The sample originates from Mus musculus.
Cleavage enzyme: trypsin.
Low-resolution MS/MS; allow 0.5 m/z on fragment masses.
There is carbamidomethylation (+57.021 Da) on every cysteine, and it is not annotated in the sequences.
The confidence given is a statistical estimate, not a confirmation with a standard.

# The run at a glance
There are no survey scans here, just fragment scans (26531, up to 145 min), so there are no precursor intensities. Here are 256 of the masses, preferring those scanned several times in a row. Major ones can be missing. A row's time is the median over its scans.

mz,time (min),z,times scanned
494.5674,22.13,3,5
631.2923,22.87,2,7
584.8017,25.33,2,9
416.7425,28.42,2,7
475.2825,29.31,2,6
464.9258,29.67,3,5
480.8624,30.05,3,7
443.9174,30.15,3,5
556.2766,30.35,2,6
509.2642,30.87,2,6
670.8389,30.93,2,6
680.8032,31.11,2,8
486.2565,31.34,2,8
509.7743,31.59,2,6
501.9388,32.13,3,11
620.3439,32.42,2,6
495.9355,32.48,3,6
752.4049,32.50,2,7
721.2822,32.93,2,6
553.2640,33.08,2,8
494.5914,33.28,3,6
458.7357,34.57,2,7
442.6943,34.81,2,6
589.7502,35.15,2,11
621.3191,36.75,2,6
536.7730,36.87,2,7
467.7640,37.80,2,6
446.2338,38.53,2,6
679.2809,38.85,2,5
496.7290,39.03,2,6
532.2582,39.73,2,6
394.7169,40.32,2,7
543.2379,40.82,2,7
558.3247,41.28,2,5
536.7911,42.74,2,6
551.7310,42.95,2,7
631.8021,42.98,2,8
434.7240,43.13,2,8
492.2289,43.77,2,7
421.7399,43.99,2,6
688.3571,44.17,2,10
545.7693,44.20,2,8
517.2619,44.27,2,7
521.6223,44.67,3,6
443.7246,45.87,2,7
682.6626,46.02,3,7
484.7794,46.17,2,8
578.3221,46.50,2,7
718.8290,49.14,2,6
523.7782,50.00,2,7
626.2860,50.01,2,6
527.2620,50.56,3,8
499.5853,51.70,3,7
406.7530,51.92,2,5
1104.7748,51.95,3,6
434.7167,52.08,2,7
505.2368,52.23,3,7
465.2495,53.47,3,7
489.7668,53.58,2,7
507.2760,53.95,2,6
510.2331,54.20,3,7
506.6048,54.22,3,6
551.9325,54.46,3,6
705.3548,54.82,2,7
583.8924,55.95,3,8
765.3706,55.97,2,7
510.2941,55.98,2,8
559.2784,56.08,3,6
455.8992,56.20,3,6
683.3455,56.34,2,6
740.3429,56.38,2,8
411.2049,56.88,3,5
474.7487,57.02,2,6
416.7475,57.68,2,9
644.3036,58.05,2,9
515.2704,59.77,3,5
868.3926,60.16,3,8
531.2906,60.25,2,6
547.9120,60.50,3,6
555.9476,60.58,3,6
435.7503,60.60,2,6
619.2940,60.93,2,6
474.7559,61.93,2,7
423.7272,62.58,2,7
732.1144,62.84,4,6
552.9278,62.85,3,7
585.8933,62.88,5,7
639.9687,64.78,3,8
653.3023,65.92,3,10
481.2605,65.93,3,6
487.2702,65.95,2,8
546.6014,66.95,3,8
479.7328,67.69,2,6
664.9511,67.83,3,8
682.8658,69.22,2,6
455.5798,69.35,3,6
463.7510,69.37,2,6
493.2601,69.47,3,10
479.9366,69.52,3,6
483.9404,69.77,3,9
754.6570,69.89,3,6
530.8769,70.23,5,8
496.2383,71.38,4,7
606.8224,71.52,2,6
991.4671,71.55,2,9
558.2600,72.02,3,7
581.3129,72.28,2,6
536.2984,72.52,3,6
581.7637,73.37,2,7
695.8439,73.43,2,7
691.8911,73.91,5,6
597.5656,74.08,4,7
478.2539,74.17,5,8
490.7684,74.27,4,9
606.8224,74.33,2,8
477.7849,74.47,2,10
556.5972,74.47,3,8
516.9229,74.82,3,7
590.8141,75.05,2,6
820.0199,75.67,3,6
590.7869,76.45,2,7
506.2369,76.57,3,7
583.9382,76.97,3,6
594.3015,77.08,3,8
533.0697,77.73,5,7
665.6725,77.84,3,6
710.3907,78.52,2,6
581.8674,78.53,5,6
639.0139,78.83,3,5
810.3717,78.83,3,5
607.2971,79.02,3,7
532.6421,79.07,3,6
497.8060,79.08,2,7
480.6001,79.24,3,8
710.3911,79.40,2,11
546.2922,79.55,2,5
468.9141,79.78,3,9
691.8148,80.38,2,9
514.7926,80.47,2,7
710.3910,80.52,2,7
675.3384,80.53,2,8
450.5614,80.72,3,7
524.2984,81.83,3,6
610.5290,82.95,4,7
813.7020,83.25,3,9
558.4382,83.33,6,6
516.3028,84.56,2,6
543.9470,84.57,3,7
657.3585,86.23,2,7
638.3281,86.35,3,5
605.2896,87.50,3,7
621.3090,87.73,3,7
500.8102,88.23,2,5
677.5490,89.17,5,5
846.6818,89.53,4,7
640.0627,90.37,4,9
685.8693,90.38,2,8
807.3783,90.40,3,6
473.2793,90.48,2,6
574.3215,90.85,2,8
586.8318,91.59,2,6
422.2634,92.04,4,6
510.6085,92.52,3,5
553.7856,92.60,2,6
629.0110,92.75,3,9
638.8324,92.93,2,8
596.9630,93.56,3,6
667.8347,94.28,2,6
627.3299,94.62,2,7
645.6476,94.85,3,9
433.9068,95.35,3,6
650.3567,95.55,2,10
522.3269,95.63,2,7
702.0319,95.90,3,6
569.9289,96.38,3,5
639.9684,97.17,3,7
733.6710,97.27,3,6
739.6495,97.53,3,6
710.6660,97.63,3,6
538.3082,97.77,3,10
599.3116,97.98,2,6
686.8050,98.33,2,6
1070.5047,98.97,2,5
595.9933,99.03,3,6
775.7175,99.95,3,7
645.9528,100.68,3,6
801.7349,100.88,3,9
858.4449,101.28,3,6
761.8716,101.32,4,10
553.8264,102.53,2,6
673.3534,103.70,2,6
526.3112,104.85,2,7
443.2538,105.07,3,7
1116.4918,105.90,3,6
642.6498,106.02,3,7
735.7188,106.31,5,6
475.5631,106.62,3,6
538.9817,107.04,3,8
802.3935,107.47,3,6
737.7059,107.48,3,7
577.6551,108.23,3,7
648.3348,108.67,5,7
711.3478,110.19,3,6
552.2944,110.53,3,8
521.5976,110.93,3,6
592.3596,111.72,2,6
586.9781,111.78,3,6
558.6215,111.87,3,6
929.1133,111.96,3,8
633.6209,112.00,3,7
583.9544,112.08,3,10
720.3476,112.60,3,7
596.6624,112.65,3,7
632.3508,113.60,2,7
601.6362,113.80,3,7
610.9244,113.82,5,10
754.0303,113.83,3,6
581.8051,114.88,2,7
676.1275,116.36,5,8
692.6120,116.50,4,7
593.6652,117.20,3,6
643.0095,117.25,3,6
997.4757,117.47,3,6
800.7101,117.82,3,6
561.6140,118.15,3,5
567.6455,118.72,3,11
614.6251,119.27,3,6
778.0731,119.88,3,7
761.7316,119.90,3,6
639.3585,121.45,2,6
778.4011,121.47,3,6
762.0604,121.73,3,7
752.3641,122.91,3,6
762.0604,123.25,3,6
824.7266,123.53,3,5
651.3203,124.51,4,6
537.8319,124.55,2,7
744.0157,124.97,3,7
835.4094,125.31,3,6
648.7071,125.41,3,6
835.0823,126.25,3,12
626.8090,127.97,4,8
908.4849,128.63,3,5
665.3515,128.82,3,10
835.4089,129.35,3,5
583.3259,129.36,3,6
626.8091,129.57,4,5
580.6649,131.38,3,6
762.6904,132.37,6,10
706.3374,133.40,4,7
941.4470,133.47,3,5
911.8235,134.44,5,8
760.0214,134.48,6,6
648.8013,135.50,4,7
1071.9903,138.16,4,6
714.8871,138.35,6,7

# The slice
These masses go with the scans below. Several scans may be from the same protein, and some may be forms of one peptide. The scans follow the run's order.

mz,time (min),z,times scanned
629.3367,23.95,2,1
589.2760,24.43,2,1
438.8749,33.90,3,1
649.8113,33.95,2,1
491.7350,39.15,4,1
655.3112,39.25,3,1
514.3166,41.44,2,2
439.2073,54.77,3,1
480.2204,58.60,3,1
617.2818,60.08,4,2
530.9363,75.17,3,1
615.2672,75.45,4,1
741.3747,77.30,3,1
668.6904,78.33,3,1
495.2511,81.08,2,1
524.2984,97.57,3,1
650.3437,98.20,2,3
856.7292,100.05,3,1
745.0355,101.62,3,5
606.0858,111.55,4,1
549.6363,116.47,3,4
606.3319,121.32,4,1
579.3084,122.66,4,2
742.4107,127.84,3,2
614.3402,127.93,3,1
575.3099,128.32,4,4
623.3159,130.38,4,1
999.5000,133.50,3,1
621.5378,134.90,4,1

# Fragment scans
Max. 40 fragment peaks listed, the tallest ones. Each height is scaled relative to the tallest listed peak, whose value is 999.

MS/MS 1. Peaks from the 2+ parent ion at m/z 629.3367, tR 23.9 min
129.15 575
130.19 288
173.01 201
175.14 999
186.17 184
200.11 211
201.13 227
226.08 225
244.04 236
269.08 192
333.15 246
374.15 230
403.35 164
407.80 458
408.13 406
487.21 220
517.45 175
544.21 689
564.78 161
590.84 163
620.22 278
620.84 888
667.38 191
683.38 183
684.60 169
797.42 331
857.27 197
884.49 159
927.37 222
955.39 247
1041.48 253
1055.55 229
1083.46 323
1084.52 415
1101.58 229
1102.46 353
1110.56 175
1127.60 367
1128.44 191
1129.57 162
What each peak is: 175.14 = y1; 374.15 = y3; 487.21 = y4; 544.21 = y5; 407.80 = y7 2+; 201.13 = b2; 884.49 = b8; 955.39 = b9; 1083.46 = b10; 683.38 = y6-NH3; 173.01 = a2; 620.22 = parent-H2O 2+
Proposed peptides:
  LSNENRGIAQR [high]
Source protein: Inter-alpha-trypsin inhibitor heavy chain H2 (Itih2, Q61703)

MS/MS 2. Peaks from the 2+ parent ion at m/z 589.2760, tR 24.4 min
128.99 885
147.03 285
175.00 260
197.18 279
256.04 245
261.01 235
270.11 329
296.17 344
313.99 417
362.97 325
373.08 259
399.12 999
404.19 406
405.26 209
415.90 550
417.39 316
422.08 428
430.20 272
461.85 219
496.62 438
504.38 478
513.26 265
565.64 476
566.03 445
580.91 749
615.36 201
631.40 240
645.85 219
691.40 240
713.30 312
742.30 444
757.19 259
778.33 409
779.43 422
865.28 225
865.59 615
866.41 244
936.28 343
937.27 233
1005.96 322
What each peak is: 175.00 = y1; 404.19 = y4; 691.40 = y7; 778.33 = y8; 865.59 = y9; 936.28 = y10; 296.17 = b3-NH3; 757.19 = b8-NH3; 866.41 = y9 M+1; 937.27 = y10 M+1
Proposed peptides:
  QLASSSEAGDGR [high]
Source protein: Protein HEG homolog 1 (Heg1, E9Q7X6)

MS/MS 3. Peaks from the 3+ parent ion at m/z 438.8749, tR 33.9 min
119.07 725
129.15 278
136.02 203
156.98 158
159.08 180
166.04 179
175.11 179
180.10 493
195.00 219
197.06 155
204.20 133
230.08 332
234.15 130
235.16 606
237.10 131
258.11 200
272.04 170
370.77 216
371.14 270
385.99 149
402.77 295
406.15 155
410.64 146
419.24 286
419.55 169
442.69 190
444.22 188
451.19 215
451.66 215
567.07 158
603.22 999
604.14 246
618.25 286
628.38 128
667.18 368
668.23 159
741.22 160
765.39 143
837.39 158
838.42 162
What each peak is: 175.11 = y1; 451.19 = y3; 667.18 = y5; 402.77 = y6 2+; 451.66 = y7 2+; 230.08 = b2; 668.23 = y5 M+1
Proposed peptides:
  TQLAPHSEQ(+0.98)M(+15.99)R [low]
Source protein: Apolipoprotein A-I (Apoa1, Q00623), if the peptide is right

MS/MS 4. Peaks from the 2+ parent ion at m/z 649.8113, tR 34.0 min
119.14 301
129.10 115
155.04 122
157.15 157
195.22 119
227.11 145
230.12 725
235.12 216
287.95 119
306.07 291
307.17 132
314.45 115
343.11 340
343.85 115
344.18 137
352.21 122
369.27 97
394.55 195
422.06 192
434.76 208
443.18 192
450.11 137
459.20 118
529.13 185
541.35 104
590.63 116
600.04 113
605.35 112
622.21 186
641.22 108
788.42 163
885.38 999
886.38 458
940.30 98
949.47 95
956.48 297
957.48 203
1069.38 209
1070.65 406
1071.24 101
What each peak is: 306.07 = y2; 788.42 = y6; 394.55 = y6 2+; 885.38 = y7; 443.18 = y7 2+; 956.48 = y8; 1069.38 = y9; 230.12 = b2; 343.11 = b3; 157.15 = y1-H2O; 886.38 = y7 M+1; 957.48 = y8 M+1
Proposed peptides:
  TQLAPHSEQ(+0.98)MR [fairly high]
Source protein: Apolipoprotein A-I (Apoa1, Q00623)

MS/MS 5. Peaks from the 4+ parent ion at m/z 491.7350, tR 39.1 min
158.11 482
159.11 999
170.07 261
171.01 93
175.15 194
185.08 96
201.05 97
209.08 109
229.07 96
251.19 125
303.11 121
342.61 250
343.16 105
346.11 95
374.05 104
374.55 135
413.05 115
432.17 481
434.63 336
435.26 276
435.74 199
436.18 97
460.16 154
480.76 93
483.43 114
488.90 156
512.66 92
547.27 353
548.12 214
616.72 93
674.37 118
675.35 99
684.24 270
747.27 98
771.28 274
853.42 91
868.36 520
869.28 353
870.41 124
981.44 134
What each peak is: 175.15 = y1; 303.11 = y3; 432.17 = y4; 547.27 = y5; 684.24 = y6; 342.61 = y6 2+; 771.28 = y7; 868.36 = y8; 434.63 = y8 2+; 981.44 = y9; 616.72 = y11 2+; 158.11 = y1-NH3; 229.07 = y2-NH3; 159.11 = immonium W; 869.28 = y8 M+1
Proposed peptides:
  WSNKGCHILPSHDEGAR [high]
Source protein: Polymeric immunoglobulin receptor (Pigr, O70570)

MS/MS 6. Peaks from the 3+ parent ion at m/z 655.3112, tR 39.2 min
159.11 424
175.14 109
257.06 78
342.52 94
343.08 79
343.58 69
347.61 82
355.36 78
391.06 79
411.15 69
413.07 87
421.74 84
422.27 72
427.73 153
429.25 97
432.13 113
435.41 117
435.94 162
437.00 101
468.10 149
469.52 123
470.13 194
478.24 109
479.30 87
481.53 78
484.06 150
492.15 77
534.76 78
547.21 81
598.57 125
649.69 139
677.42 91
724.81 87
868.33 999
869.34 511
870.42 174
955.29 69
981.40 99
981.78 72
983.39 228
Same neutral mass as scan 5, at another charge and at about the same time. Recurring here: scan 5's y1, y4, y5, y6 2+, y8 and y9.
What each peak is: 175.14 = y1; 432.13 = y4; 547.21 = y5; 342.52 = y6 2+; 868.33 = y8; 981.40 = y9; 411.15 = y11 3+; 724.81 = y13 2+; 435.94 = b7 2+; 983.39 = b8; 492.15 = b8 2+; 427.73 = b11 3+; 257.06 = b2-NH3; 159.11 = immonium W; 869.34 = y8 M+1
Proposed peptides:
  WSNKGCHILPSHDEGAR [high]
Source protein: Polymeric immunoglobulin receptor (Pigr, O70570)

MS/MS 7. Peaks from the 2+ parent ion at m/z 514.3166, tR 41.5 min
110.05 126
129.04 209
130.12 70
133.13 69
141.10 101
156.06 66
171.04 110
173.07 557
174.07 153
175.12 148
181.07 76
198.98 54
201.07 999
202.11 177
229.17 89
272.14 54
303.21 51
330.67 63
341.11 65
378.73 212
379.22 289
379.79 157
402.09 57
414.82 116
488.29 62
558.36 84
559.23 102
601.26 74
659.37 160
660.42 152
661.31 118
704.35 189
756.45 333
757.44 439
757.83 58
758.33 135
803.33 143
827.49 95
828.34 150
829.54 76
What each peak is: 175.12 = y1; 303.21 = y2; 558.36 = y5; 659.37 = y6; 330.67 = y6 2+; 756.45 = y7; 379.22 = y7 2+; 827.49 = y8; 201.07 = b2; 272.14 = b3; 173.07 = a2; 341.11 = a4
Proposed peptides:
  SLAPTAAIKR [high]
Source protein: Inter-alpha-trypsin inhibitor heavy chain H2 (Itih2, Q61703)

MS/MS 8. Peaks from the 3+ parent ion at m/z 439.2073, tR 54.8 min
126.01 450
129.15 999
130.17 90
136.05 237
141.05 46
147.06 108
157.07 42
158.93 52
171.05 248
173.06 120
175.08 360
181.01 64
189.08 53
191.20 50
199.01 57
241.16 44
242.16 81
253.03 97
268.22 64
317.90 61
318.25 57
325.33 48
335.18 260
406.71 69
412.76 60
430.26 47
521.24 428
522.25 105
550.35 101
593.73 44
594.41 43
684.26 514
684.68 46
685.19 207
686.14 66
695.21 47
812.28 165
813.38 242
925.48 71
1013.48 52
What each peak is: 175.08 = y1; 335.18 = y2; 521.24 = y3; 684.26 = y4; 812.28 = y5; 406.71 = y5 2+; 925.48 = y6; 550.35 = y8 2+; 593.73 = y9 2+; 253.03 = b5 2+; 157.07 = y1-H2O; 199.01 = b2-H2O; 189.08 = a2; 136.05 = immonium Y; 522.25 = y3 M+1
Proposed peptides:
  ESSSLKYWCR [high]
Source protein: Polymeric immunoglobulin receptor (Pigr, O70570)

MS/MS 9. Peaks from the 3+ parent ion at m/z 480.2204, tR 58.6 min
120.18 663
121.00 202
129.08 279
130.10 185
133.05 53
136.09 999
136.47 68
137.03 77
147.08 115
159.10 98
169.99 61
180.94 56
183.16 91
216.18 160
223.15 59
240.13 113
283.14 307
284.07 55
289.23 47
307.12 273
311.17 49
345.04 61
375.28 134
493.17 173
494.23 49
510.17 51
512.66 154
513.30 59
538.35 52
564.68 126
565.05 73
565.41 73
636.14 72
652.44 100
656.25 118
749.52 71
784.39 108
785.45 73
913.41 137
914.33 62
What each peak is: 147.08 = y1; 307.12 = y2; 493.17 = y3; 656.25 = y4; 784.39 = y5; 913.41 = y6; 564.68 = y8 2+; 311.17 = b2; 129.08 = y1-H2O; 283.14 = a2; 512.66 = y7-NH3 2+ or y7-H2O 2+; 120.18 = immonium F; 136.09 = immonium Y; 159.10 = immonium W; 494.23 = y3 M+1; 914.33 = y6 M+1
Proposed peptides:
  FYSQEKYWCK [high]
Source protein: Polymeric immunoglobulin receptor (Pigr, O70570)

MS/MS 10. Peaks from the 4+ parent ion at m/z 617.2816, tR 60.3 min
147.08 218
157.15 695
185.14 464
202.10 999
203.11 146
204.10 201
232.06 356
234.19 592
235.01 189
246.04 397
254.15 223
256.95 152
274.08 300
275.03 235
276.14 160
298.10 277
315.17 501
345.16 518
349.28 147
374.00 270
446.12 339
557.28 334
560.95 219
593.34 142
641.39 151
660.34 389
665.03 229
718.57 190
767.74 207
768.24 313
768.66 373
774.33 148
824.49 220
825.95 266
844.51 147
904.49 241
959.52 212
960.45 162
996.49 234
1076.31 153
What each peak is: no assignments
Proposed peptides: not identified

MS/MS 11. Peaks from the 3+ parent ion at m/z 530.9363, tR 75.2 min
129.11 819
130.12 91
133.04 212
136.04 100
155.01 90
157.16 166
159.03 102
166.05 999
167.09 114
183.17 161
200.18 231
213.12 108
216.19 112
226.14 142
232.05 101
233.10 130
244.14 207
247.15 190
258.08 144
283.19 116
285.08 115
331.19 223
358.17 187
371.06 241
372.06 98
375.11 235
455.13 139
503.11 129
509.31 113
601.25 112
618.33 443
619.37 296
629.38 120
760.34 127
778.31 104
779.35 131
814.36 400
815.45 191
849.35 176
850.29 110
What each peak is: 244.14 = y2; 358.17 = y3; 618.33 = y5; 778.31 = y6; 849.35 = y7; 157.16 = b2; 258.08 = b3; 629.38 = b8; 226.14 = y2-H2O; 760.34 = y6-H2O; 129.11 = a2 or y1-H2O; 601.25 = y5-NH3 or y11-H2O 2+; 136.04 = immonium Y; 850.29 = y7 M+1
Proposed peptides:
  GVTGGSVAIACPYNPK [high]
Source protein: Polymeric immunoglobulin receptor (Pigr, O70570)

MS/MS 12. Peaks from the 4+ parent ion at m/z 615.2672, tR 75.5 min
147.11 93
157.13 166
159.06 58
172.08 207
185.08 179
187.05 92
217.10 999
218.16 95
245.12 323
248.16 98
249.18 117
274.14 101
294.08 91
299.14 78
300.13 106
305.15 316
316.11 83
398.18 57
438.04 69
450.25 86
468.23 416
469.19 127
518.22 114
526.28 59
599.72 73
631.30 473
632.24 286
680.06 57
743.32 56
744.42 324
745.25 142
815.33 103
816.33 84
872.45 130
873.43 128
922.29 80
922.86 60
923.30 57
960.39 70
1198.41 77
What each peak is: 147.11 = y1; 248.16 = y2; 305.15 = y3; 468.23 = y4; 631.30 = y5; 744.42 = y6; 815.33 = y7; 872.45 = y8; 922.29 = y16 2+; 245.12 = b2; 316.11 = b3; 518.22 = b5; 450.25 = y4-H2O; 743.32 = y13-H2O 2+; 217.10 = a2; 469.19 = y4 M+1; 745.25 = y6 M+1
Proposed peptides:
  MLADSPPQDHSCCSGALYYGTK [high]
Source protein: Inter-alpha-trypsin inhibitor heavy chain H2 (Itih2, Q61703)

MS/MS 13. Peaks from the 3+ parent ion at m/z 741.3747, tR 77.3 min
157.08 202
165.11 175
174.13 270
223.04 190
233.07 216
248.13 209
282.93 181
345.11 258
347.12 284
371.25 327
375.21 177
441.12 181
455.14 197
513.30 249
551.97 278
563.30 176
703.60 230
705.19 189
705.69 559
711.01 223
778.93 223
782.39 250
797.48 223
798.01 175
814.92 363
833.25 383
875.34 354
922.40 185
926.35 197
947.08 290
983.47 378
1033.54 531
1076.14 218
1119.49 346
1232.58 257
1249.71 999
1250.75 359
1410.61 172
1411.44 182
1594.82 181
Compared with scan 11, the neutral mass is about 631.32 Da heavier. Shared peaks include scan 11's b2. Moved by the same mass: that scan's y2 to 875.34 (y8 here), y5 to 1249.71 (y11 here).
What each peak is: 347.12 = y3; 174.13 = y3 2+; 875.34 = y8; 1249.71 = y11; 705.69 = y12 2+; 797.48 = y14 2+; 833.25 = y15 2+; 926.35 = y17 2+; 983.47 = y19 2+; 1033.54 = y20 2+; 157.08 = b2; 1232.58 = y11-NH3; 441.12 = b6-H2O; 1250.75 = y11 M+1
Proposed peptides:
  GVTGGSVAIACPYNPKESSSLK [fairly high]
Source protein: Polymeric immunoglobulin receptor (Pigr, O70570)

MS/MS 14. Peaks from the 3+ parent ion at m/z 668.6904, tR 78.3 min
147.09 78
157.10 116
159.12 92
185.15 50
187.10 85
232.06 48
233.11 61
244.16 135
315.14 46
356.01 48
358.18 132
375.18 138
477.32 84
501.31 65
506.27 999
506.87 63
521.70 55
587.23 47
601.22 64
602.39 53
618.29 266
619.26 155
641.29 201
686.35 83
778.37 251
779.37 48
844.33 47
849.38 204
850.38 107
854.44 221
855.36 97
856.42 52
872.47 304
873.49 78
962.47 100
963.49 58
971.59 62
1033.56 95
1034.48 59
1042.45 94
Relative to scan 11, the neutral mass is about 413.26 Da heavier. Recurring here: that scan's y2, y3, y5, y6 and y7. Moved by the same mass: scan 11's b8 to 1042.45 (b12 here).
What each peak is: 147.09 = y1; 244.16 = y2; 358.18 = y3; 618.29 = y5; 778.37 = y6; 849.38 = y7; 962.47 = y8; 1033.56 = y9; 187.10 = b2; 872.47 = b10; 971.59 = b11; 1042.45 = b12; 521.70 = b12 2+; 854.44 = b10-H2O; 477.32 = b11-H2O 2+; 159.12 = a2; 779.37 = y6 M+1; 850.38 = y7 M+1; 855.36 = b10-H2O M+1; 873.49 = b10 M+1; 963.49 = y8 M+1; 1034.48 = y9 M+1
Proposed peptides:
  SVVKGVTGGSVAIACPYNPK [high]
Source protein: Polymeric immunoglobulin receptor (Pigr, O70570)

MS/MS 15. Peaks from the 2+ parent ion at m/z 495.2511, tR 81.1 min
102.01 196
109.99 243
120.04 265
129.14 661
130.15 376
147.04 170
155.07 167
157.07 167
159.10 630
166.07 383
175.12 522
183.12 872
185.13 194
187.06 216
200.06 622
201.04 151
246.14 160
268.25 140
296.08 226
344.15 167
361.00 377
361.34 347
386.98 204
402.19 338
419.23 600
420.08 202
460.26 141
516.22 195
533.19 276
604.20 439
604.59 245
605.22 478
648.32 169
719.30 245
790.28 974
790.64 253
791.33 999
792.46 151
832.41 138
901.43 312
What each peak is: 175.12 = y1; 419.23 = y3; 533.19 = y4; 604.20 = y5; 790.28 = y6; 200.06 = b2; 157.07 = y1-H2O; 516.22 = y4-NH3; 183.12 = b2-NH3; 120.04 = immonium F; 159.10 = immonium W; 420.08 = y3 M+1
Proposed peptides:
  AQWANPFR [high]
Source protein: Thyroxine-binding globulin (Serpina7, P61939)

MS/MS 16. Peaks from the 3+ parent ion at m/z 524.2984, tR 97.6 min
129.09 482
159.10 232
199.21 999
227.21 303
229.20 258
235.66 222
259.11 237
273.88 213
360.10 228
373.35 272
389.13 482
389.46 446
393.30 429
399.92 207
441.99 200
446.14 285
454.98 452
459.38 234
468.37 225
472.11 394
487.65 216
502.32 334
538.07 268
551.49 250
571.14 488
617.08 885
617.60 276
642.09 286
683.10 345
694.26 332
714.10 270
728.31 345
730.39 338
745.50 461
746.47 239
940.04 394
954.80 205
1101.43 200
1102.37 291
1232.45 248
What each peak is: 389.13 = y3; 502.32 = y4; 617.60 = y5; 745.50 = y6; 373.35 = y6 2+; 487.65 = y8 2+; 1101.43 = y9; 551.49 = y9 2+; 227.21 = b2; 235.66 = b4 2+; 954.80 = b8; 259.11 = y2-NH3; 199.21 = a2; 746.47 = y6 M+1
Proposed peptides:
  ILKDQDLQDILTR [high]
Source protein: Cytochrome P450 4A12A (Cyp4a12a, Q91WL5) (or a close relative)

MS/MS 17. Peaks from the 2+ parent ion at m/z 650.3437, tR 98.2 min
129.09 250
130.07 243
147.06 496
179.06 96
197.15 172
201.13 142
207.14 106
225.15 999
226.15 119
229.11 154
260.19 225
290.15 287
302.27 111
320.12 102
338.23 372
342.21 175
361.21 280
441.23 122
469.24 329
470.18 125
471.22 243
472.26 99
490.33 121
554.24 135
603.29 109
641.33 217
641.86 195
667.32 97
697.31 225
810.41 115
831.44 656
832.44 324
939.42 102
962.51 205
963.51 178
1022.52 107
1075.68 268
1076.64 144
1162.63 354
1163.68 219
What each peak is: 147.06 = y1; 260.19 = y2; 361.21 = y3; 490.33 = y4; 603.29 = y5; 302.27 = y5 2+; 831.44 = y7; 962.51 = y8; 1075.68 = y9; 1162.63 = y10; 225.15 = b2; 338.23 = b3; 469.24 = b4; 697.31 = b6; 810.41 = b7; 939.42 = b8; 129.09 = y1-H2O; 207.14 = b2-H2O; 320.12 = b3-H2O; 1022.52 = b9-H2O; 197.15 = a2; 441.23 = a4; 641.33 = parent-H2O 2+; 470.18 = b4 M+1; 832.44 = y7 M+1; 1076.64 = y9 M+1; 1163.68 = y10 M+1
Proposed peptides:
  HSLMPMLETLK [high]
Source protein: Apolipoprotein A-I (Apoa1, Q00623)

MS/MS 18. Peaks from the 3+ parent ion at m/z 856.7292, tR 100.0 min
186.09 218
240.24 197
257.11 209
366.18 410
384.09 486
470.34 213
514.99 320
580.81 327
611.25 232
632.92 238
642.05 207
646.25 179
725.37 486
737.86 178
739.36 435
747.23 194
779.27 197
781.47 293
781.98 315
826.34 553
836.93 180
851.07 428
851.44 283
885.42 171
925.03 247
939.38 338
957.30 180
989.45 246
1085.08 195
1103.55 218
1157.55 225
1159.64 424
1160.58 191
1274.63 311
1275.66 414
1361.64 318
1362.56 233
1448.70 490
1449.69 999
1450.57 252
What each peak is: 611.25 = y5; 739.36 = y6; 826.34 = y7; 470.34 = y8 2+; 1159.64 = y10; 1274.63 = y11; 1361.64 = y12; 1448.70 = y13; 781.47 = y14 2+; 186.09 = b2; 257.11 = b3; 989.45 = b10-H2O; 1103.55 = b11-NH3; 939.38 = y8 or y17 2+; 851.07 = parent-H2O 3+; 1160.58 = y10 M+1; 1362.56 = y12 M+1
Proposed peptides:
  QGASGMCTTLISSN(+0.98)GYLSKEYSGR [medium]
Source protein: Polymeric immunoglobulin receptor (Pigr, O70570), if the peptide is right

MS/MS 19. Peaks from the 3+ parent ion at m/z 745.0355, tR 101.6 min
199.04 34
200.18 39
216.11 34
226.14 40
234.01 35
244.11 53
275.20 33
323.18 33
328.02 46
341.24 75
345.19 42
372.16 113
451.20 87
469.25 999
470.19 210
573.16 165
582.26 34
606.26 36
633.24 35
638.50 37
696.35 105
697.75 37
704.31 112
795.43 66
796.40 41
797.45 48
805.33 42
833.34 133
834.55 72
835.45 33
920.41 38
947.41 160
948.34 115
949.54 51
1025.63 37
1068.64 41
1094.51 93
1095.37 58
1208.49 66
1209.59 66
What each peak is: 275.20 = y3; 372.16 = y4; 469.25 = y5; 582.26 = y6; 696.35 = y7; 795.43 = y8; 1025.63 = y10; 244.11 = b2; 345.19 = b3; 573.16 = b5; 704.31 = b6; 833.34 = b7; 947.41 = b8; 1094.51 = b9; 1208.49 = b10; 200.18 = y2-H2O; 451.20 = y5-H2O; 226.14 = b2-H2O; 216.11 = a2; 805.33 = a7; 470.19 = y5 M+1; 796.40 = y8 M+1; 948.34 = b8 M+1; 1095.37 = b9 M+1
Proposed peptides:
  SRTLDMENFNTEVNIPPGAK [high]
Source protein: Inter-alpha-trypsin inhibitor heavy chain H2 (Itih2, Q61703)

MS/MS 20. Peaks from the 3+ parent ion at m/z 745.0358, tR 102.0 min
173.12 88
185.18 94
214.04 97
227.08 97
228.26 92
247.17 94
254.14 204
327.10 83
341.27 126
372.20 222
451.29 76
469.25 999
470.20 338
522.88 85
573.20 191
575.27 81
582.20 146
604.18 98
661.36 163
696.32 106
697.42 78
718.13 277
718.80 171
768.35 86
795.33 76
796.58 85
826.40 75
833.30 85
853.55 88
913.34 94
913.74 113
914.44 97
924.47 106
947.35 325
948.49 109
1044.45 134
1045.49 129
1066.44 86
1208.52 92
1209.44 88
The same precursor as scan 19 and at about the same time. Shared peaks include that scan's b7, b8, b10, y4, y5, y6, y7 and y8.
What each peak is: 372.20 = y4; 469.25 = y5; 582.20 = y6; 696.32 = y7; 795.33 = y8; 924.47 = y9; 173.12 = b3 2+; 573.20 = b5; 833.30 = b7; 947.35 = b8; 1208.52 = b10; 826.40 = b14 2+; 1044.45 = b19 2+; 451.29 = y5-H2O; 227.08 = b2-NH3; 327.10 = b3-H2O; 1066.44 = a9; 470.20 = y5 M+1; 948.49 = b8 M+1; 1209.44 = b10 M+1
Proposed peptides:
  SRTLDMENFNTEVNIPPGAK [high]
Source protein: Inter-alpha-trypsin inhibitor heavy chain H2 (Itih2, Q61703)

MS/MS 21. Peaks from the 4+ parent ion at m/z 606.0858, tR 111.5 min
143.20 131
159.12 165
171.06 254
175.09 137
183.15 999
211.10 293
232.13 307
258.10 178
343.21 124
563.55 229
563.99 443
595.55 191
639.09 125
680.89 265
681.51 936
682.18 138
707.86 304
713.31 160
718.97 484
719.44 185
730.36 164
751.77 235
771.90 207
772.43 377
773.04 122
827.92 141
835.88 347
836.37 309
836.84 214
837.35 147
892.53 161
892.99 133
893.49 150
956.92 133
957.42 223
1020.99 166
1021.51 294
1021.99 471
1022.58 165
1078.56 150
What each peak is: 175.09 = y1; 232.13 = y2; 730.36 = y6; 707.86 = y12 2+; 771.90 = y13 2+; 835.88 = y14 2+; 892.53 = y15 2+; 595.55 = y15 3+; 957.42 = y16 2+; 1021.51 = y18 2+; 681.51 = y18 3+; 718.97 = y19 3+; 171.06 = b2; 343.21 = y3-NH3; 143.20 = a2
Proposed peptides:
  VAPLGAELQESARQKLQELQGR [high]
Source protein: Apolipoprotein A-I (Apoa1, Q00623)

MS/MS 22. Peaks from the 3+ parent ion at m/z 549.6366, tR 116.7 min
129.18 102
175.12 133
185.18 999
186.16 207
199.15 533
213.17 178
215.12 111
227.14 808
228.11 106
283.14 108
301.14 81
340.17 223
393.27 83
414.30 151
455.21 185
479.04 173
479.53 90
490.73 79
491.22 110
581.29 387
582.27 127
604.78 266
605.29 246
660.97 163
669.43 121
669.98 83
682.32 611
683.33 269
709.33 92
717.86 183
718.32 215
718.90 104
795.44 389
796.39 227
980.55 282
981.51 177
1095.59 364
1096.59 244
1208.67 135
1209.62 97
What each peak is: 175.12 = y1; 213.17 = y3 2+; 795.44 = y7; 227.14 = b2; 340.17 = b3; 980.55 = b9; 491.22 = b9 2+; 199.15 = a2; 796.39 = y7 M+1; 981.51 = b9 M+1
Proposed peptides:
  LILGRSDPKANGSYR [fairly high]
Source protein: Cytochrome P450 4A12A (Cyp4a12a, Q91WL5)

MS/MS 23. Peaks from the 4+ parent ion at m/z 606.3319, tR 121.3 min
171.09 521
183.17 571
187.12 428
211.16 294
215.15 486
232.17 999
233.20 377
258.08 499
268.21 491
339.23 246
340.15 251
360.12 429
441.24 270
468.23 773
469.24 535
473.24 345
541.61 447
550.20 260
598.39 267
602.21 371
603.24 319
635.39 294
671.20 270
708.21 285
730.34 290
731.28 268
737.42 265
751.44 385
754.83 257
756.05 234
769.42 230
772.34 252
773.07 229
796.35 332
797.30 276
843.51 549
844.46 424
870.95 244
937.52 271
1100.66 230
Relative to scan 21, the neutral mass is about 0.98 Da heavier. The peaks in common include that scan's b2, y2, y6, y12 2+ and y13 2+.
What each peak is: 232.17 = y2; 360.12 = y3; 473.24 = y4; 602.21 = y5; 730.34 = y6; 843.51 = y7; 550.20 = y9 2+; 708.21 = y12 2+; 772.34 = y13 2+; 171.09 = b2; 268.21 = b3; 751.44 = b8
Proposed peptides:
  VAPLGAELQESAR(+0.98)QKLQELQGR [medium]
  VAPLGAELQESARQKLQ(+0.98)ELQGR [very low]
  VAPLGAELQESARQ(+0.98)KLQELQGR [very low]
Source protein: Apolipoprotein A-I (Apoa1, Q00623)

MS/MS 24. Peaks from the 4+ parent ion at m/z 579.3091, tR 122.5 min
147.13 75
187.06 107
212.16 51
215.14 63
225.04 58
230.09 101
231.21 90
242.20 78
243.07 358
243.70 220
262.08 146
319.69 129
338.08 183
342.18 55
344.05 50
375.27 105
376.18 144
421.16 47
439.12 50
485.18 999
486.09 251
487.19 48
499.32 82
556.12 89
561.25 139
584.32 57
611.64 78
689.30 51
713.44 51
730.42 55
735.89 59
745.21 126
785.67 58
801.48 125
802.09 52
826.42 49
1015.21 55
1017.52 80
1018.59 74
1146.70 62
Relative to scan 17, this peptide measures about 1014.53 Da heavier. Shared peaks include scan 17's b2, b3 and y1.
What each peak is: 147.13 = y1; 262.08 = y2; 375.27 = y3; 561.25 = y5; 689.30 = y6; 1017.52 = y9; 745.21 = y13 2+; 801.48 = y14 2+; 225.04 = b2; 338.08 = b3; 485.18 = b4; 243.07 = b4 2+; 713.44 = b6; 826.42 = b7; 735.89 = y13-H2O 2+; 486.09 = b4 M+1
Proposed peptides:
  HSLM(+15.99)PMLETLKTQVQSVIDK [high]
Source protein: Apolipoprotein A-I (Apoa1, Q00623)

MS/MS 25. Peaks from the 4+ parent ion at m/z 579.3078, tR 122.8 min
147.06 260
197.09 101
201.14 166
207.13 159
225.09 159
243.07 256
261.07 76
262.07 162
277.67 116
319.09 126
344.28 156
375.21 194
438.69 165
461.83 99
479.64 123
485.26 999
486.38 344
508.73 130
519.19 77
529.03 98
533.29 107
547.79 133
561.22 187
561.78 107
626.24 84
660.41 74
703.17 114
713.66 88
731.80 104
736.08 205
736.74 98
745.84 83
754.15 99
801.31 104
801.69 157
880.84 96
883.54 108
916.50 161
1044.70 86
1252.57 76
Same precursor as scan 24 and at about the same time. Recurring here: scan 24's b2, b4, b4 2+, y1, y2, y3, y5 and y14 2+.
What each peak is: 147.06 = y1; 262.07 = y2; 375.21 = y3; 561.22 = y5; 916.50 = y8; 801.69 = y14 2+; 225.09 = b2; 485.26 = b4; 243.07 = b4 2+; 736.08 = y13-H2O 2+; 207.13 = b2-H2O; 197.09 = a2; 486.38 = b4 M+1
Proposed peptides:
  HSLM(+15.99)PMLETLKTQVQSVIDK [fairly high]
Source protein: Apolipoprotein A-I (Apoa1, Q00623)

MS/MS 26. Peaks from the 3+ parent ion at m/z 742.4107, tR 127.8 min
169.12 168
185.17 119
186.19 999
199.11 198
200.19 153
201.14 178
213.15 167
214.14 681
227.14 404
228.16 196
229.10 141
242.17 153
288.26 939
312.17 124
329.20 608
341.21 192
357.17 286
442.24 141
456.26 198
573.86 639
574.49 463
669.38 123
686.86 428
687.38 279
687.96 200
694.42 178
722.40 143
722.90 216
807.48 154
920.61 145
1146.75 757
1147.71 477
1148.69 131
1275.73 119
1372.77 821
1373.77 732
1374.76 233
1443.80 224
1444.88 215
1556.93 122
What each peak is: 288.26 = y2; 694.42 = y5; 807.48 = y6; 920.61 = y7; 1146.75 = y9; 573.86 = y9 2+; 1275.73 = y10; 1372.77 = y11; 686.86 = y11 2+; 1443.80 = y12; 722.40 = y12 2+; 1556.93 = y13; 214.14 = b2; 329.20 = b3; 442.24 = b4; 669.38 = b6; 312.17 = b3-NH3; 186.19 = a2; 1147.71 = y9 M+1; 1373.77 = y11 M+1; 1444.88 = y12 M+1
Proposed peptides:
  NVDLQVLAPEPELLYKDLR [high]
Source protein: Polymeric immunoglobulin receptor (Pigr, O70570)

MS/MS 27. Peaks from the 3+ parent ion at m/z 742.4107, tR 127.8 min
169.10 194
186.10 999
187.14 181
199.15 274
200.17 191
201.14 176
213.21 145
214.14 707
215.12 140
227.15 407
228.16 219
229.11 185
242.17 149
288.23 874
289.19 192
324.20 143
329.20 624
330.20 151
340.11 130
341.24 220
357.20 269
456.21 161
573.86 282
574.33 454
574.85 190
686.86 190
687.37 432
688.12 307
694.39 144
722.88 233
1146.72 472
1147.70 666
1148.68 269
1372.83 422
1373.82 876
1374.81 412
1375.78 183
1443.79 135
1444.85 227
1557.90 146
The same precursor as scan 26 and at about the same time. The peaks in common include that scan's b3, y2, y5, y9, y9 2+, y11, y12 and y12 2+.
What each peak is: 288.23 = y2; 694.39 = y5; 1146.72 = y9; 573.86 = y9 2+; 1372.83 = y11; 687.37 = y11 2+; 1443.79 = y12; 722.88 = y12 2+; 214.14 = b2; 329.20 = b3; 186.10 = a2
Proposed peptides:
  NVDLQVLAPEPELLYKDLR [fairly high]
Source protein: Polymeric immunoglobulin receptor (Pigr, O70570)

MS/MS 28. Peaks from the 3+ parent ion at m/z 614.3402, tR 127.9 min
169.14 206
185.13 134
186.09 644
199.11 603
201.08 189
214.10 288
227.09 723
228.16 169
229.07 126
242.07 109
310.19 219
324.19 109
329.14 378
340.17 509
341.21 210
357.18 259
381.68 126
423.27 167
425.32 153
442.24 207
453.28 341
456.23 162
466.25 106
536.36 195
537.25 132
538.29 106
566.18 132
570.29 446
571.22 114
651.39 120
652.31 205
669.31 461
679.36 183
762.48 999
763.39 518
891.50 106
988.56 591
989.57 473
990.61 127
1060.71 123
Against scan 26, the neutral mass is about 384.21 Da lighter. Recurring here: that scan's b2, b3, b4 and b6. Shifted by that mass, divided by the ion's charge: that scan's y5 to 310.19 (y2 here), y6 to 423.27 (y3 here), y7 to 536.36 (y4 here), y9 to 762.48 (y6 here), y9 2+ to 381.68 (y6 2+ here).
What each peak is: 310.19 = y2; 423.27 = y3; 536.36 = y4; 762.48 = y6; 381.68 = y6 2+; 891.50 = y7; 988.56 = y8; 214.10 = b2; 329.14 = b3; 442.24 = b4; 570.29 = b5; 669.31 = b6; 651.39 = b6-H2O; 652.31 = b6-NH3; 186.09 = a2; 571.22 = b5 M+1; 763.39 = y6 M+1; 989.57 = y8 M+1
Proposed peptides:
  NVDLQVLAPEPELLYK [high]
Source protein: Polymeric immunoglobulin receptor (Pigr, O70570)

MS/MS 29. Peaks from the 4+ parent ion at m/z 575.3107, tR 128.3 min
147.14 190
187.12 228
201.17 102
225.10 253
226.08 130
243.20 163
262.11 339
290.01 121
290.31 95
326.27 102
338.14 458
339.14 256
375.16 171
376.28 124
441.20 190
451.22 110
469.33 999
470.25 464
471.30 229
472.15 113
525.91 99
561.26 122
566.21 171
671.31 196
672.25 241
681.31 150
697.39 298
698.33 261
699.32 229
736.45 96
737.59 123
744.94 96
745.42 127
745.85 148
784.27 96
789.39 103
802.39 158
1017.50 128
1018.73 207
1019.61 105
Compared with scan 25, the neutral mass is about 15.99 Da lighter. The peaks in common include that scan's b2, y1, y2, y3 and y5. Shifted by that mass: scan 25's b4 to 469.33.
What each peak is: 147.14 = y1; 262.11 = y2; 375.16 = y3; 561.26 = y5; 1017.50 = y9; 744.94 = y13 2+; 225.10 = b2; 338.14 = b3; 469.33 = b4; 566.21 = b5; 697.39 = b6; 451.22 = b4-H2O; 441.20 = a4
Proposed peptides:
  HSLMPMLETLKTQVQSVIDK [high]
Source protein: Apolipoprotein A-I (Apoa1, Q00623)

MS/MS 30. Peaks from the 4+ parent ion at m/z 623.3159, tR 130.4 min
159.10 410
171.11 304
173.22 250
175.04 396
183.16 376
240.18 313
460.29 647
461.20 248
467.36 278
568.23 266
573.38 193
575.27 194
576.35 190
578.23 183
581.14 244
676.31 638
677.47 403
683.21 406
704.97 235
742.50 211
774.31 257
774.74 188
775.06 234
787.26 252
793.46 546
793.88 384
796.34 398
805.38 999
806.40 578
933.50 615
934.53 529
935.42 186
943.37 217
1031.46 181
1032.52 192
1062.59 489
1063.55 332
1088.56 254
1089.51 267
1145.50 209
What each peak is: 175.04 = y1; 460.29 = y3; 575.27 = y4; 676.31 = y5; 805.38 = y6; 933.50 = y7; 467.36 = y7 2+; 1062.59 = y8; 796.34 = y12 2+; 774.31 = y18 3+; 793.46 = y19 3+; 171.11 = b2; 240.18 = a3; 159.10 = immonium W; 461.20 = y3 M+1; 806.40 = y6 M+1; 1063.55 = y8 M+1
Proposed peptides:
  LGPLTRDFWDNLEKETDWVR [high]
Source protein: Apolipoprotein A-I (Apoa1, Q00623)

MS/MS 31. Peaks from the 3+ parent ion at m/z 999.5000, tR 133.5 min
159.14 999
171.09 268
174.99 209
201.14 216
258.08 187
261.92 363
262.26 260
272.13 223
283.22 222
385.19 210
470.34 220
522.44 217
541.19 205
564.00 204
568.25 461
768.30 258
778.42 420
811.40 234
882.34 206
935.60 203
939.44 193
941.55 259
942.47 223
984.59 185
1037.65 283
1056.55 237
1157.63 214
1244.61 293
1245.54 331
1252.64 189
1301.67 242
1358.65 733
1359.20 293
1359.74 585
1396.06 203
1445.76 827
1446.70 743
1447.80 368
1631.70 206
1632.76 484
What each peak is: 262.26 = y2; 522.44 = y4; 261.92 = y4 2+; 778.42 = y7; 941.55 = y8; 1056.55 = y9; 1157.63 = y10; 1244.61 = y11; 1301.67 = y12; 1358.65 = y13; 1445.76 = y14; 1631.70 = y15; 1252.64 = b12; 1359.20 = b26-H2O 2+; 470.34 = a5; 811.40 = b15-H2O 2+ or b15-NH3 2+; 159.14 = immonium W; 1446.70 = y14 M+1
Proposed peptides:
  QSPGKGLEWLGVIWSGGSTDYNAAFISR [fairly high]
Source protein: IgM heavy chain variable region (K7TGP2)

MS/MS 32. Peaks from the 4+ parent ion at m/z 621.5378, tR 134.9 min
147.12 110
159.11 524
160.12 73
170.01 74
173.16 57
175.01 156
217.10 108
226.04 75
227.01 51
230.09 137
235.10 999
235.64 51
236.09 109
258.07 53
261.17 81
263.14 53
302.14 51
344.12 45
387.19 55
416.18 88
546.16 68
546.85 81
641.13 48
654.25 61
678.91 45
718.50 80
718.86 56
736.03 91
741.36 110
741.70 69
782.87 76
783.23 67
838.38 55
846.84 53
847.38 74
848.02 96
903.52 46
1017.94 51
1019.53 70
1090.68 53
What each peak is: 147.12 = y1; 261.17 = y2; 1090.68 = y8; 718.50 = y11 2+; 846.84 = y13 2+; 1017.94 = y16 2+; 741.36 = y17 3+; 263.14 = b2; 235.10 = a2; 159.11 = immonium W
Proposed peptides:
  DFWDNLEKETDWVRQEMNK [high]
Source protein: Apolipoprotein A-I (Apoa1, Q00623)

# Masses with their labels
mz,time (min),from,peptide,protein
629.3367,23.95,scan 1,LSNENRGIAQR,Itih2
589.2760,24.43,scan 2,QLASSSEAGDGR,Heg1
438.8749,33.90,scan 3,TQLAPHSEQ(+0.98)M(+15.99)R (only a guess),"Apoa1, if the peptide is right"
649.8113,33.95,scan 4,TQLAPHSEQ(+0.98)MR,Apoa1
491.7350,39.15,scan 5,WSNKGCHILPSHDEGAR,Pigr
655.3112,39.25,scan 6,WSNKGCHILPSHDEGAR,Pigr
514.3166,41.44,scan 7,SLAPTAAIKR,Itih2
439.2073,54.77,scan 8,ESSSLKYWCR,Pigr
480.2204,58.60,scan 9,FYSQEKYWCK,Pigr
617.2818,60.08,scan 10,unlabelled,-
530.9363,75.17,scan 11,GVTGGSVAIACPYNPK,Pigr
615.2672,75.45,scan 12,MLADSPPQDHSCCSGALYYGTK,Itih2
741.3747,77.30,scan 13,GVTGGSVAIACPYNPKESSSLK,Pigr
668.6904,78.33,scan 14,SVVKGVTGGSVAIACPYNPK,Pigr
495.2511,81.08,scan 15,AQWANPFR,Serpina7
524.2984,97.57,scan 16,ILKDQDLQDILTR,Cyp4a12a (or a close relative)
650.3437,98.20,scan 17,HSLMPMLETLK,Apoa1
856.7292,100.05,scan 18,QGASGMCTTLISSN(+0.98)GYLSKEYSGR (uncertain),"Pigr, if the peptide is right"
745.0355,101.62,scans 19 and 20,SRTLDMENFNTEVNIPPGAK,Itih2
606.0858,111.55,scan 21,VAPLGAELQESARQKLQELQGR,Apoa1
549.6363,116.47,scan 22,LILGRSDPKANGSYR,Cyp4a12a
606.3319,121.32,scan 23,VAPLGAELQESAR(+0.98)QKLQELQGR (site uncertain),Apoa1
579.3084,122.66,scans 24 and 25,HSLM(+15.99)PMLETLKTQVQSVIDK,Apoa1
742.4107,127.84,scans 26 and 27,NVDLQVLAPEPELLYKDLR,Pigr
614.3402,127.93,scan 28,NVDLQVLAPEPELLYK,Pigr
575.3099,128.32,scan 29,HSLMPMLETLKTQVQSVIDK,Apoa1
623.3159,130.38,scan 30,LGPLTRDFWDNLEKETDWVR,Apoa1
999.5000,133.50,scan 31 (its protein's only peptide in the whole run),QSPGKGLEWLGVIWSGGSTDYNAAFISR,IgM heavy chain variable region (K7TGP2) (rests on one peptide)
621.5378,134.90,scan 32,DFWDNLEKETDWVRQEMNK,Apoa1

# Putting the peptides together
- Scans 1, 7, 12, 19 and 20: 4 peptides of Inter-alpha-trypsin inhibitor heavy chain H2 (Itih2, Q61703). These scans cover residues 157-176, 465-475, 597-606 and 639-660 of its 946 residues.
- Scans 4, 17, 21, 23, 24, 25, 29, 30 and 32: 6 peptides of Apolipoprotein A-I (Apoa1, Q00623). These scans cover residues 87-111, 142-163, 184-194 and 237-256 of its 264 residues. Scan 3 may belong here too.
- Scans 5, 6, 8, 9, 11, 13, 14, 26, 27 and 28: 8 peptides of Polymeric immunoglobulin receptor (Pigr, O70570). These scans cover residues 232-250, 356-385 and 490-516 of its 771 residues. Scan 18 may belong here too.
- Scans 16 and 22: 2 peptides of Cytochrome P450 4A12A (Cyp4a12a, Q91WL5). These scans cover residues 64-76 and 105-119 of its 508 residues. 1 of the peptides could also come from a close relative.